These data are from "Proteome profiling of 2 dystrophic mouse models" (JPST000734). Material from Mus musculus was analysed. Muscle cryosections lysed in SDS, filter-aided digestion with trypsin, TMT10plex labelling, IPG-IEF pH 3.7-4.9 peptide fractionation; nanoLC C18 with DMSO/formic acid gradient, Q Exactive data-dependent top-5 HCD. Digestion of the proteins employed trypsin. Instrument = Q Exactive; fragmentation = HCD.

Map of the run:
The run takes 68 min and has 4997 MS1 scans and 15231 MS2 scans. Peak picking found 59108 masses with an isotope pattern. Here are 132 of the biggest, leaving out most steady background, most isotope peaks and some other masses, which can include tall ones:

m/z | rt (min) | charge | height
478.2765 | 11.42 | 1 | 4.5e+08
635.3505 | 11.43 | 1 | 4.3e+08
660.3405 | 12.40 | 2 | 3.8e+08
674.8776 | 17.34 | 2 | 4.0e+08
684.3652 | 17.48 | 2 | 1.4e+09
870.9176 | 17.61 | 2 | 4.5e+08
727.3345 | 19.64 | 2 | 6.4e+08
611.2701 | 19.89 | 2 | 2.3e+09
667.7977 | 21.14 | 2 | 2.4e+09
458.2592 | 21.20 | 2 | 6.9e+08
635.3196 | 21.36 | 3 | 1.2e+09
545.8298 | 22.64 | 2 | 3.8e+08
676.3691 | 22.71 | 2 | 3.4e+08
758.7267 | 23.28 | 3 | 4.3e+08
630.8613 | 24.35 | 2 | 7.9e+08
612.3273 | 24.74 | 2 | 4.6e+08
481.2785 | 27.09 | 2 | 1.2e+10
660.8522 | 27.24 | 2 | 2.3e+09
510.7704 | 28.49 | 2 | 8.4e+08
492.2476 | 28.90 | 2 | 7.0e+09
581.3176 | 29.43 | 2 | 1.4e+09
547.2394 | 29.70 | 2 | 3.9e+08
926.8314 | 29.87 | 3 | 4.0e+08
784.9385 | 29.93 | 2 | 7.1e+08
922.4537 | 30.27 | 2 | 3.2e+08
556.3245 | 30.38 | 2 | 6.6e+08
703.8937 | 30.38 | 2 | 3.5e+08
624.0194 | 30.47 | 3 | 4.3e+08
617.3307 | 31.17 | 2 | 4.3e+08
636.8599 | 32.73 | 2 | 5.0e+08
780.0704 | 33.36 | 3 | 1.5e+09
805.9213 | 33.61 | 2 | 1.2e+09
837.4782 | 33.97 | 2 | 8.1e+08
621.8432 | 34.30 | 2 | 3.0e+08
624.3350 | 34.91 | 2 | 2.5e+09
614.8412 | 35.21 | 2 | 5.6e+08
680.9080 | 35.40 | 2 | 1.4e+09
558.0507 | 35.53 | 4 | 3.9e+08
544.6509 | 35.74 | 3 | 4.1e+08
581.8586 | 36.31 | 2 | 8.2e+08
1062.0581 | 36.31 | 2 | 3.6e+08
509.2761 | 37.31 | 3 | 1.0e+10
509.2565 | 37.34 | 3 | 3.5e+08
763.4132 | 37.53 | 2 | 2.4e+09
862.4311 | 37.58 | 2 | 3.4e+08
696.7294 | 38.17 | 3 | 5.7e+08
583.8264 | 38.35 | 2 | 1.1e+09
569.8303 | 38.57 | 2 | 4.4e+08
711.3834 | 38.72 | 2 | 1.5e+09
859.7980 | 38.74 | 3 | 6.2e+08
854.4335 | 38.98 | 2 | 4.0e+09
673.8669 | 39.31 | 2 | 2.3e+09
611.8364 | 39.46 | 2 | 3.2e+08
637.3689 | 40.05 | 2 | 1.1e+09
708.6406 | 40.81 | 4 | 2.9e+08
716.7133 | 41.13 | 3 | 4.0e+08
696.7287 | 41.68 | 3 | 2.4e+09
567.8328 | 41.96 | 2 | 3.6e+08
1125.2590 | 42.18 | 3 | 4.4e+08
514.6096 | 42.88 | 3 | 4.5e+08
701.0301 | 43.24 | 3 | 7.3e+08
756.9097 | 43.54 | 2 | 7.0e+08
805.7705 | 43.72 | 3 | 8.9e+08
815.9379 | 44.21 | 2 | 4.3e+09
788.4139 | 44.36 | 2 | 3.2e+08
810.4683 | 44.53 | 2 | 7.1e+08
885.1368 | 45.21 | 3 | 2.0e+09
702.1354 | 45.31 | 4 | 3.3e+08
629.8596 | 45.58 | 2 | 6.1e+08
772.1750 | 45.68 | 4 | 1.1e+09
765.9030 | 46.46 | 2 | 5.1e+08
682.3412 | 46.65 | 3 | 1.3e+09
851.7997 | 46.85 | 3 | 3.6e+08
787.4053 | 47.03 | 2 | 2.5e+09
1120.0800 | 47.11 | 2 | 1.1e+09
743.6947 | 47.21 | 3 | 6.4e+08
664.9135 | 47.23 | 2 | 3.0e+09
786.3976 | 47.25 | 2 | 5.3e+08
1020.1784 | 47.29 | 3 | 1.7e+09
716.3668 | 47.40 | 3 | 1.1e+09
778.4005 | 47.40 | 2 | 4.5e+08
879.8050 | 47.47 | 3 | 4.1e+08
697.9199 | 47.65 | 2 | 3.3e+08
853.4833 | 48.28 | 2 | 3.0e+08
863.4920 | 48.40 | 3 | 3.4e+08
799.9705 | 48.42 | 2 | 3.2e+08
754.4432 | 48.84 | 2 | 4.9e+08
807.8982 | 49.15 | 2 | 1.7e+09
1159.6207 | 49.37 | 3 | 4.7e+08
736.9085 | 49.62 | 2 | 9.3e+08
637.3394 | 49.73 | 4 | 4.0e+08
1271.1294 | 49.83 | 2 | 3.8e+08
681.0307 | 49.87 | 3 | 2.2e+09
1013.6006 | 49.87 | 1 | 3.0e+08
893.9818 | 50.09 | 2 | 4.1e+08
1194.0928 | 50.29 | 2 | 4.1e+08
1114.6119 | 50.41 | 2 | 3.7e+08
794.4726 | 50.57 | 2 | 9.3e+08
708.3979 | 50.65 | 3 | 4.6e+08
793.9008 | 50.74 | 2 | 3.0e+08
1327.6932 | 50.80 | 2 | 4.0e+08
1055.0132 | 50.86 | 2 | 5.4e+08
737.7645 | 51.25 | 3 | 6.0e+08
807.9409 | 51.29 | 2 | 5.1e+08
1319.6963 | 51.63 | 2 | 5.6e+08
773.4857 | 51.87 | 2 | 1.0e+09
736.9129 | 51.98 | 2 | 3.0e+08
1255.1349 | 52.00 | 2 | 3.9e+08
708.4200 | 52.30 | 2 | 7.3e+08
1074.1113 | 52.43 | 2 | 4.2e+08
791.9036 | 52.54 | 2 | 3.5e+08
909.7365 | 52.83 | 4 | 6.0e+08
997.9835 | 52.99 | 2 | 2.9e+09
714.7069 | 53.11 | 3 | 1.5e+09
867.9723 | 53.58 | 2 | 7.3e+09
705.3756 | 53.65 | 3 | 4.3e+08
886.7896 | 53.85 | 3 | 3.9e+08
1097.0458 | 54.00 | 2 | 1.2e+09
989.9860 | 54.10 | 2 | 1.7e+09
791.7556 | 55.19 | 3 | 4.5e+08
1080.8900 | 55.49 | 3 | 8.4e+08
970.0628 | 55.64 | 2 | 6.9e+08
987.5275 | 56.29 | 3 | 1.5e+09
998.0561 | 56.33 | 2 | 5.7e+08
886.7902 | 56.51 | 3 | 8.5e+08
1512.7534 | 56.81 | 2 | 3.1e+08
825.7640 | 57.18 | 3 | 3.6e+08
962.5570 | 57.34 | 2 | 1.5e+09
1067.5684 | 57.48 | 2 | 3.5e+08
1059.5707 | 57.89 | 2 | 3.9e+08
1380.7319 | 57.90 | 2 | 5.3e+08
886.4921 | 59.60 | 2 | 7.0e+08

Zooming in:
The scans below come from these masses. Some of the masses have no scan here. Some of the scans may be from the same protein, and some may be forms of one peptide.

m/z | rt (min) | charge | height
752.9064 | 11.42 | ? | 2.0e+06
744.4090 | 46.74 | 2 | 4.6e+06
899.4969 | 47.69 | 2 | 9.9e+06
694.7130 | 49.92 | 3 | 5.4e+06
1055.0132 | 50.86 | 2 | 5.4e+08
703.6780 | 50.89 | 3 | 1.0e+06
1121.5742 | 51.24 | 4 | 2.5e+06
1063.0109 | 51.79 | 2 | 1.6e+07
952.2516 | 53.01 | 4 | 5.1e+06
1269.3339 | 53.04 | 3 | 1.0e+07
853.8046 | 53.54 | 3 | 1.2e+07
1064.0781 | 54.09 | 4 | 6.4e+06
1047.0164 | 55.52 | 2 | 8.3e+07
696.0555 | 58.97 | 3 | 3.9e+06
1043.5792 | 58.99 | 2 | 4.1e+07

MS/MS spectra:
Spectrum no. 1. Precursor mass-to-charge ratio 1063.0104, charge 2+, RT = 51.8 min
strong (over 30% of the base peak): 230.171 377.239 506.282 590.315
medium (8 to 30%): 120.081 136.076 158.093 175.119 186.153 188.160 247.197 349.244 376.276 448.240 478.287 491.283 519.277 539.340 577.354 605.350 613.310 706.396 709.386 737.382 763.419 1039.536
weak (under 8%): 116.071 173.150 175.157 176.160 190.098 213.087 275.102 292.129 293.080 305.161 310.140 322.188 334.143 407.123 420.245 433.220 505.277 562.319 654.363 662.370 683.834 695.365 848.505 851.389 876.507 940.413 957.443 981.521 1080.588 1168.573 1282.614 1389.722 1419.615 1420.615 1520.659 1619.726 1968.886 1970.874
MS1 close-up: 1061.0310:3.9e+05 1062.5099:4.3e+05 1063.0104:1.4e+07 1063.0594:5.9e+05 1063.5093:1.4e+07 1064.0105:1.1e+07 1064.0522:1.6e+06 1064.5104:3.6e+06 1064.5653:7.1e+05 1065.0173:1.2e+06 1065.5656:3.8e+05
Candidates:
#1 (tmt)-FEVTGLM(diox)ENTEYQFR 90%
Peak identities:
120.081 imm(F)
136.076 imm(Y)
158.093 y1-NH3
175.119 y1
230.171 intact tag
292.129 internal YQ
293.080 internal M(diox)E
305.161 y2-NH3
322.188 y2
334.143 internal GLM(diox)
349.244 a1
377.239 b1
407.123 internal M(diox)EN
433.220 y3-NH3
478.287 a2
506.282 b2
577.354 a3
605.350 b3
613.310 y4
706.396 b4
763.419 b5
848.505 a6
876.507 b6
940.413 y7-NH3
957.443 y7
1039.536 b7
1168.573 b8
1282.614 b9
1419.615 y11
1420.615 y11 isotope
1520.659 y12
1619.726 y13

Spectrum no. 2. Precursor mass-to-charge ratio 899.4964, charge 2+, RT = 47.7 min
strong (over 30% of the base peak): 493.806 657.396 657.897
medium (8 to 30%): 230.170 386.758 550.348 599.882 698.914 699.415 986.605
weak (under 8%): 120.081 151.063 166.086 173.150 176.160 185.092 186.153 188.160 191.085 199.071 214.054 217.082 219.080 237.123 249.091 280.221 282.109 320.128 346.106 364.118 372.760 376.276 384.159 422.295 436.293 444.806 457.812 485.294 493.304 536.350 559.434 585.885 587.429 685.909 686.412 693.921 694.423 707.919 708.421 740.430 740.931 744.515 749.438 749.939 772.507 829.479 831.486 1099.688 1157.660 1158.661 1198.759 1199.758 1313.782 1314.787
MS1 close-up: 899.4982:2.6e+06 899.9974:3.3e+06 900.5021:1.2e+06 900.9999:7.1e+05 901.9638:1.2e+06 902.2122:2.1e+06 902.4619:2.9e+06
Candidates:
#1 (tmt)-K(tmt)GQVDLVDTM(ox)AF 99%
Peak identities:
120.081 imm(F)
166.086 y1
230.170 intact tag
237.123 y2
320.128 internal TM(ox)A
346.106 internal DTM(ox)-H2O
364.118 internal DTM(ox)
384.159 y3
550.348 b6++
559.434 a1
587.429 b1
599.882 b7++
657.396 b8++
657.897 b8++ isotope
698.914 b9-H2O++
699.415 b9-H2O++ isotope
707.919 b9++
708.421 b9++ isotope
744.515 a3
772.507 b3
986.605 b5
1099.688 b6
1198.759 b7
1199.758 b7 isotope
1313.782 b8
1314.787 b8 isotope

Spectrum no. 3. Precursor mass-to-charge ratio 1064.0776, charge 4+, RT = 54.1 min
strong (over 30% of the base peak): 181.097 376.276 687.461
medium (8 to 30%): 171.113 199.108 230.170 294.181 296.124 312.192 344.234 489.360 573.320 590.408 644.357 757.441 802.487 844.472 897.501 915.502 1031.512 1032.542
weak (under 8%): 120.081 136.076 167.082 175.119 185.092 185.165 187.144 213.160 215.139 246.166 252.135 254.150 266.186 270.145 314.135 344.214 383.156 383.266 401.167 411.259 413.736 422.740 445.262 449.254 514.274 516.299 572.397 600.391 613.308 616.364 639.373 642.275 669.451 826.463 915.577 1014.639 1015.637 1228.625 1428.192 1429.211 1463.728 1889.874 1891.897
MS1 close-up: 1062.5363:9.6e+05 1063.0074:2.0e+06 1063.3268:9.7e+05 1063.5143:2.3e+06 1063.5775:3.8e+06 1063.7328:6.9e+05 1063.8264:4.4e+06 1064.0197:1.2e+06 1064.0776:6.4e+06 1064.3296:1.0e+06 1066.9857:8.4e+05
Candidates:
#1 (tmt)-NTAGAISAPSESTGTIIC(cam)K(tmt)DEYEAPTIVLDPTIK(tmt) with an M+3 precursor 90%
Peak identities:
136.076 imm(Y)
167.082 internal PS-H2O
171.113 internal PT-CO
181.097 internal PT-H2O
185.092 internal PS
185.165 internal IV-CO
187.144 internal TI-CO
199.108 internal PT
213.160 internal IV
215.139 internal TI
230.170 intact tag
252.135 internal APT-H2O
270.145 internal APT
294.181 internal PTI-H2O
296.124 internal PSE-H2O
312.192 internal PTI
314.135 internal PSE
344.214 b1
344.234 y4++
376.276 y1
401.167 internal PSES
411.259 internal PTIV
445.262 b2
489.360 y2
516.299 b3
572.397 y3-H2O
573.320 b4
590.408 y3
616.364 a5
639.373 internal PTIVLD
644.357 b5
669.451 y4-H2O
687.461 y4
757.441 b6
802.487 y5
826.463 b7-H2O
844.472 b7
897.501 b8-H2O
915.502 b8
915.577 y6
1014.639 y7
1015.637 y7 isotope

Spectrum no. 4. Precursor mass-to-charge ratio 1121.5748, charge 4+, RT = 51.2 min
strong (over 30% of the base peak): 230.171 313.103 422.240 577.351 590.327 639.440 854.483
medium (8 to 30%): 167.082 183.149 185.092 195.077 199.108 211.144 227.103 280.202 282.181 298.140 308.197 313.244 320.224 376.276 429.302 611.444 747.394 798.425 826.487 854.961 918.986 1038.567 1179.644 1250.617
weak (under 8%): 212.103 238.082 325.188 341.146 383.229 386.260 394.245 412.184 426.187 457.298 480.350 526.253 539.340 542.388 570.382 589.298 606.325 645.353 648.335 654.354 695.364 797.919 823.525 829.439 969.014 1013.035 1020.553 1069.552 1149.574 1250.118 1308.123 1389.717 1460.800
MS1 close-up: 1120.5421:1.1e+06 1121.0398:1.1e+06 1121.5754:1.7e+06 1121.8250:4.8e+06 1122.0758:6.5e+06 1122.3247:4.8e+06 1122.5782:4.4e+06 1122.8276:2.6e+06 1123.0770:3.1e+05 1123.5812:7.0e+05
Candidates:
#1 (tmt)-DPIAK(succ)PSPPINPEAIDTTC(cam)NSVELTWQPPRHDGGSK(tmt) 40%
Peak identities:
230.171 intact tag
282.181 internal PIA
298.140 internal PEA
308.197 internal PPI
325.188 internal PIN
341.146 internal NPE
376.276 y1
412.184 internal NPEA
422.240 internal PPIN
526.253 internal PEAID
577.351 y4
590.327 y9++
606.325 internal PSPPIN
645.353 y10-H2O++
648.335 internal PPINPE
654.354 y10++
747.394 y11++
797.919 y12++
798.425 y12++ isotope
826.487 a5
829.439 y6
854.483 b5
918.986 y14++
1020.553 b7-H2O
1038.567 b7
1179.644 y9
1250.118 y20++
1250.617 y20++ isotope

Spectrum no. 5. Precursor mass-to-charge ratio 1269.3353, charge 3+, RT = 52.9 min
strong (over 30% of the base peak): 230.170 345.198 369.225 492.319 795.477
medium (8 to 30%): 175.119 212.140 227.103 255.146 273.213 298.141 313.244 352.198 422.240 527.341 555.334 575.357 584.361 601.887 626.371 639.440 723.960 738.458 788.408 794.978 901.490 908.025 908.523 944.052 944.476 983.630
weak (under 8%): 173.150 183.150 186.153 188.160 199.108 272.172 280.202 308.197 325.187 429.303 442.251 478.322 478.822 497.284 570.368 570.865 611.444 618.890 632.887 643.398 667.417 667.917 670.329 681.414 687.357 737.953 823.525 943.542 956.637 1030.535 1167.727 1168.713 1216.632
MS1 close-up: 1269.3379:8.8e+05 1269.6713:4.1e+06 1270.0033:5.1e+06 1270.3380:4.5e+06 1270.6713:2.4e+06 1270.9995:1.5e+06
Candidates:
#1 (tmt)-DPIAK(tmt)PSPPINPEAIDTTC(cam)NSVELTW(kyn)QPPR 90%
Peak identities:
175.119 y1
199.108 internal PE-CO
227.103 internal PE
230.170 intact tag
255.146 y2-NH3
272.172 y2
298.141 internal PEA
308.197 internal PPI
325.187 internal PIN
345.198 b1
352.198 y3-NH3
369.225 y3
422.240 internal PPIN
429.303 internal AK(tmt)
442.251 b2
492.319 b5++
497.284 y4
527.341 a3
555.334 b3
575.357 b7-H2O++
584.361 b7++
626.371 b4
632.887 b8++
639.440 internal PIAK(tmt)
670.329 y5-NH3
681.414 b9++
687.357 y5
737.953 b10++
738.458 b10++ isotope
788.408 y6
794.978 b11++
795.477 b11++ isotope
823.525 internal PIAK(tmt)PS
901.490 y7
908.025 b13++
908.523 b13++ isotope
943.542 b14++
944.052 b14++ isotope
983.630 b5
1030.535 y8
1216.632 y10

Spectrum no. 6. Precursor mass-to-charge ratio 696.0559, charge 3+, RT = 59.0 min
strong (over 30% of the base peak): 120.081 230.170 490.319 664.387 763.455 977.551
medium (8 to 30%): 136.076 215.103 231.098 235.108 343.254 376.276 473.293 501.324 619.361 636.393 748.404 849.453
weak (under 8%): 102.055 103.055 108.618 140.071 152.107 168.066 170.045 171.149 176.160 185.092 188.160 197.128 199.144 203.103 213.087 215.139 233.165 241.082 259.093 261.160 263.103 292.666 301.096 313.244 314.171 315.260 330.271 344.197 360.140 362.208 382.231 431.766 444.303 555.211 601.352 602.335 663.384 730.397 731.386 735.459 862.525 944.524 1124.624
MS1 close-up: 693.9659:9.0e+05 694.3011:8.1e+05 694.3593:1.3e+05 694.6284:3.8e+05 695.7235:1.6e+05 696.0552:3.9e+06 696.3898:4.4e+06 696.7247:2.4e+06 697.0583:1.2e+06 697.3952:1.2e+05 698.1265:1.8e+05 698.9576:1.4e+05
Candidates:
#1 (tmt)-ITGYVVDFLTEENK(tmt) 99%
Peak identities:
102.055 imm(E)
120.081 imm(F)
136.076 imm(Y)
171.149 internal VV-CO
197.128 internal LT-H2O
199.144 internal VV
203.103 internal TE-CO
213.087 internal TE-H2O
215.103 internal VD
215.139 internal LT
230.170 intact tag
231.098 internal TE
233.165 internal FL-CO
235.108 internal DF-CO
241.082 internal EE-H2O
259.093 internal EE
261.160 internal FL
263.103 internal DF
314.171 internal VVD
315.260 a1
343.254 b1
360.140 internal TEE
362.208 internal YVV
376.276 y1
444.303 b2
473.293 y2-NH3
490.319 y2
501.324 b3
601.352 y3-H2O
602.335 y3-NH3
619.361 y3
636.393 a4
664.387 b4
730.397 y4-H2O
735.459 a5
748.404 y4
763.455 b5
849.453 y5
862.525 b6
944.524 y6-H2O
977.551 b7
1124.624 b8

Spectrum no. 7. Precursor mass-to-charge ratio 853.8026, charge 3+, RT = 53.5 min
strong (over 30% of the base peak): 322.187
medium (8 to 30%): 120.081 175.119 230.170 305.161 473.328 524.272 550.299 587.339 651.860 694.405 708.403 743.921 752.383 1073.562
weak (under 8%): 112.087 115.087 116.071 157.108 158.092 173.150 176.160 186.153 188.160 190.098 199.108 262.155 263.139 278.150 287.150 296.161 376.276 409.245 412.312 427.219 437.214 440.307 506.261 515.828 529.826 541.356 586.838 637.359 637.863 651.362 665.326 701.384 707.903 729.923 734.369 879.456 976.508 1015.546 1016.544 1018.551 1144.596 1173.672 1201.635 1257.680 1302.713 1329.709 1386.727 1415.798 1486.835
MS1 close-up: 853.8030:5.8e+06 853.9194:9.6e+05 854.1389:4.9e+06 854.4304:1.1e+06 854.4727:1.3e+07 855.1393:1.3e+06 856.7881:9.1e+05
Candidates:
#1 (tmt)-PITC(cam)K(tmt)DELAPPTLDLDFR 99%
Peak identities:
112.087 imm(R-NH3)
120.081 imm(F)
157.108 y1-H2O
158.092 y1-NH3
175.119 y1
199.108 internal PT
230.170 intact tag
278.150 internal PPT-H2O
296.161 internal PPT
305.161 y2-NH3
322.187 y2
409.245 internal PPTL
412.312 a2
427.219 internal PTLD
437.214 y3
440.307 b2
524.272 internal PPTLD
529.826 b5++
541.356 b3
550.299 y4
587.339 b6++
637.359 internal PPTLDL
651.860 b7++
665.326 y5
701.384 b4
708.403 b8++
734.369 internal TC(cam)K(tmt)D
743.921 b9++
879.456 y7
976.508 y8
1073.562 y9
1144.596 y10
1173.672 b6
1257.680 y11
1302.713 b7
1386.727 y12
1415.798 b8
1486.835 b9

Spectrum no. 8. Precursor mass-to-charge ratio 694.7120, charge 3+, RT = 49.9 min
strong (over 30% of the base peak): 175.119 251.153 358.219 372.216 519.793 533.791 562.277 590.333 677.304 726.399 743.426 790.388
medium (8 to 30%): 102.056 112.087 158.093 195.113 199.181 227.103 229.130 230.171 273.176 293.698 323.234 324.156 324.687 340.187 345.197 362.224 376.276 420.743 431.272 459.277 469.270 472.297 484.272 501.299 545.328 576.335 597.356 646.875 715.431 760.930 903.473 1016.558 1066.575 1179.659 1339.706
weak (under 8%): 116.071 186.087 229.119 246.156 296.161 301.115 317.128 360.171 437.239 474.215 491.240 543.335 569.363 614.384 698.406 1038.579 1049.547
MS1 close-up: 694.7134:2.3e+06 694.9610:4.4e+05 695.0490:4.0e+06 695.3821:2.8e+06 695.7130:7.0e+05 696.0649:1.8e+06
Candidates:
#1 (tmt)-DRLEPPELILDANMAR 99%
Peak identities:
102.056 imm(E)
112.087 imm(R-NH3)
158.093 y1-NH3
175.119 y1
186.087 internal AN
195.113 internal PP
227.103 internal EP
229.119 internal LD
229.130 y2-NH3
230.171 intact tag
246.156 y2
251.153 b2++
301.115 internal DAN
317.128 internal ANM
324.156 internal EPP
340.187 internal LEP
345.197 b1
360.171 y3-NH3
372.216 b4++
420.743 b5++
437.239 internal LEPP
469.270 b6++
474.215 y4-NH3
484.272 b2-NH3
491.240 y4
501.299 b2
533.791 b7++
562.277 y5
590.333 b8++
597.356 b3-NH3
614.384 b3
646.875 b9++
677.304 y6
715.431 a4
726.399 b4-NH3
743.426 b4
760.930 b11++
790.388 y7
903.473 y8
1016.558 y9
1038.579 a7
1049.547 b7-NH3
1066.575 b7
1179.659 b8
1339.706 y12

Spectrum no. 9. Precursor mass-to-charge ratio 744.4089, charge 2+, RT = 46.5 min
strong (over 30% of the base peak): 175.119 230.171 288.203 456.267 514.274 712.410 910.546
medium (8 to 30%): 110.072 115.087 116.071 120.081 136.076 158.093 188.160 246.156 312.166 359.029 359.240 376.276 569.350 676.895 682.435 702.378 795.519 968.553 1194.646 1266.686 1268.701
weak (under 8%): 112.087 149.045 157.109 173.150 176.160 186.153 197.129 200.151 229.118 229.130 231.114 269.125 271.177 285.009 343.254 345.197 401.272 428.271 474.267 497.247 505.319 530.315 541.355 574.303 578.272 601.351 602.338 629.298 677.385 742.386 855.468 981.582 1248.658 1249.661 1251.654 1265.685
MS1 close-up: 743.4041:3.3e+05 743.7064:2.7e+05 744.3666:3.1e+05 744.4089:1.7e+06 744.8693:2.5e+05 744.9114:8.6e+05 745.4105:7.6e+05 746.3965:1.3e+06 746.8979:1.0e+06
Candidates:
#1 (tmt)-PELILDANM(ox)AR 99%
Peak identities:
112.087 imm(R-NH3)
157.109 y1-H2O
158.093 y1-NH3
175.119 y1
229.130 y2-NH3
230.171 intact tag
246.156 y2
428.271 a2
456.267 b2
514.274 y5-CH4SO
541.355 a3
569.350 b3
578.272 y5
629.298 y6-CH4SO
682.435 b4
712.410 precursor-CH4SO++
742.386 y7-CH4SO
795.519 b5
855.468 y8-CH4SO
910.546 b6
968.553 y9-CH4SO
981.582 b7

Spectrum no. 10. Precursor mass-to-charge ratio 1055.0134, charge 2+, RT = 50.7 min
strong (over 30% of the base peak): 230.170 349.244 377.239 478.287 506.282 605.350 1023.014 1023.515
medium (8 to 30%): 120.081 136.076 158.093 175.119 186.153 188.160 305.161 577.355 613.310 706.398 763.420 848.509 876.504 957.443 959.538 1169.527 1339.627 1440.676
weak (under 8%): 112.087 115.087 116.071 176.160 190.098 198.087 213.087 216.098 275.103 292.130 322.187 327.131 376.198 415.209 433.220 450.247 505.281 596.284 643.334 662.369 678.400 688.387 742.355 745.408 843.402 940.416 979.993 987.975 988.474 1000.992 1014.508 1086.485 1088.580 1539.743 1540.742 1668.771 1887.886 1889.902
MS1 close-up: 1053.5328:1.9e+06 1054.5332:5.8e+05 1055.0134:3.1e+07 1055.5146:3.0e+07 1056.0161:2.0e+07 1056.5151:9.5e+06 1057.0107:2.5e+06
Compared with scan 1, the neutral mass is about 15.99 Da lighter. Shared peaks include scan 1's b3, b4, b5, b6, y1, y2, y4 and y7.
Candidates:
#1 (tmt)-FEVTGLM(ox)ENTEYQFR 99%
Peak identities:
112.087 imm(R-NH3)
120.081 imm(F)
136.076 imm(Y)
158.093 y1-NH3
175.119 y1
198.087 internal NT-H2O
216.098 internal NT
230.170 intact tag
292.130 internal YQ
305.161 y2-NH3
322.187 y2
349.244 a1
377.239 b1
433.220 y3-NH3
450.247 y3
478.287 a2
506.282 b2
577.355 a3
596.284 y4-NH3
605.350 b3
613.310 y4
678.400 a4
688.387 b4-H2O
706.398 b4
742.355 y5
745.408 b5-H2O
763.420 b5
843.402 y6
848.509 a6
876.504 b6
940.416 y7-NH3
957.443 y7
959.538 b7-CH4SO
1023.014 precursor-CH4SO++
1023.515 precursor-CH4SO++ isotope
1086.485 y8
1088.580 b8-CH4SO
1169.527 y9-CH4SO
1339.627 y11-CH4SO
1440.676 y12-CH4SO
1539.743 y13-CH4SO
1540.742 y13-CH4SO isotope

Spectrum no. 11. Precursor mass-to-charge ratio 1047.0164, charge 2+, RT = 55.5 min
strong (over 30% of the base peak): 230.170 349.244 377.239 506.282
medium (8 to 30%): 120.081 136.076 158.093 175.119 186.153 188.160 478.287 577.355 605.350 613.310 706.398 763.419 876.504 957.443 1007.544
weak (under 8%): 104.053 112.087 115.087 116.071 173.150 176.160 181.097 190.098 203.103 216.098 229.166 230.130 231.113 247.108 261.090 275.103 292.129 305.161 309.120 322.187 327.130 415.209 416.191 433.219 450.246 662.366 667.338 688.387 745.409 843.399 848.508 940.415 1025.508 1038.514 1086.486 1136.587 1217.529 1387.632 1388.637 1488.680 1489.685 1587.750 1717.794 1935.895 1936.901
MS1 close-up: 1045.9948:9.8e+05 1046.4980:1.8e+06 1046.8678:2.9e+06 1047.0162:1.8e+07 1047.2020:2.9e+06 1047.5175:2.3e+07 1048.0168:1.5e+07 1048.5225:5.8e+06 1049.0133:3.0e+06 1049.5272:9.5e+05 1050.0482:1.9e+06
Compared with scan 10, this peptide measures about 15.99 Da lighter. Shared peaks include that scan's b6, y1, y2, y3, y4, y6, y7 and y8.
Candidates:
#1 (tmt)-FEVTGLMENTEYQFR 99%
Peak identities:
104.053 imm(M)
112.087 imm(R-NH3)
120.081 imm(F)
136.076 imm(Y)
158.093 y1-NH3
175.119 y1
216.098 internal NT
230.170 intact tag
261.090 internal ME
292.129 internal YQ
305.161 y2-NH3
322.187 y2
349.244 a1
377.239 b1
433.219 y3-NH3
450.246 y3
478.287 a2
506.282 b2
577.355 a3
605.350 b3
613.310 y4
688.387 b4-H2O
706.398 b4
745.409 b5-H2O
763.419 b5
843.399 y6
848.508 a6
876.504 b6
940.415 y7-NH3
957.443 y7
1007.544 b7
1086.486 y8
1136.587 b8
1217.529 y9
1387.632 y11
1388.637 y11 isotope
1488.680 y12
1489.685 y12 isotope
1587.750 y13

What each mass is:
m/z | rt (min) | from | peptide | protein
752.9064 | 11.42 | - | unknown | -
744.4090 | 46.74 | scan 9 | (tmt)-PELILDANM(ox)AR | Ttn
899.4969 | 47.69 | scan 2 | (tmt)-K(tmt)GQVDLVDTM(ox)AF | Ttn
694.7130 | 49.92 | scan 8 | (tmt)-DRLEPPELILDANMAR | Ttn
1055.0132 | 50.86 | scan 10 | (tmt)-FEVTGLM(ox)ENTEYQFR | Ttn
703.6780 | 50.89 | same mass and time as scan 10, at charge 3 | (tmt)-FEVTGLM(ox)ENTEYQFR | Ttn
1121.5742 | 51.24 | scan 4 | (tmt)-DPIAK(succ)PSPPINPEAIDTTC(cam)NSVELTWQPPRHDGGSK(tmt) (only a guess) | Ttn, if the peptide is right
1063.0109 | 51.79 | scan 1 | (tmt)-FEVTGLM(diox)ENTEYQFR | Ttn
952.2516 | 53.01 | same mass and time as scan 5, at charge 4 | (tmt)-DPIAK(tmt)PSPPINPEAIDTTC(cam)NSVELTW(kyn)QPPR | Ttn
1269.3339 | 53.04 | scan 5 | (tmt)-DPIAK(tmt)PSPPINPEAIDTTC(cam)NSVELTW(kyn)QPPR | Ttn
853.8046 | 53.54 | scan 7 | (tmt)-PITC(cam)K(tmt)DELAPPTLDLDFR | Ttn
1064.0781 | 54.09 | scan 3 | (tmt)-NTAGAISAPSESTGTIIC(cam)K(tmt)DEYEAPTIVLDPTIK(tmt) with an M+3 precursor | Ttn
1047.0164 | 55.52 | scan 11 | (tmt)-FEVTGLMENTEYQFR | Ttn
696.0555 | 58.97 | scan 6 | (tmt)-ITGYVVDFLTEENK(tmt) | Ttn
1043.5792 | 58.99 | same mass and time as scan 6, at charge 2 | (tmt)-ITGYVVDFLTEENK(tmt) | Ttn

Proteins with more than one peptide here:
- Scans 1, 2, 3, 5, 6, 7, 8, 9, 10 and 11: 8 peptides of Titin (Ttn, A2ASS6). These scans cover residues 18597-18614, 18897-18926, 19000-19015, 20440-20451, 21438-21452, 21704-21717 and 22141-22174 of its 35213 residues. Scan 4 may belong here too.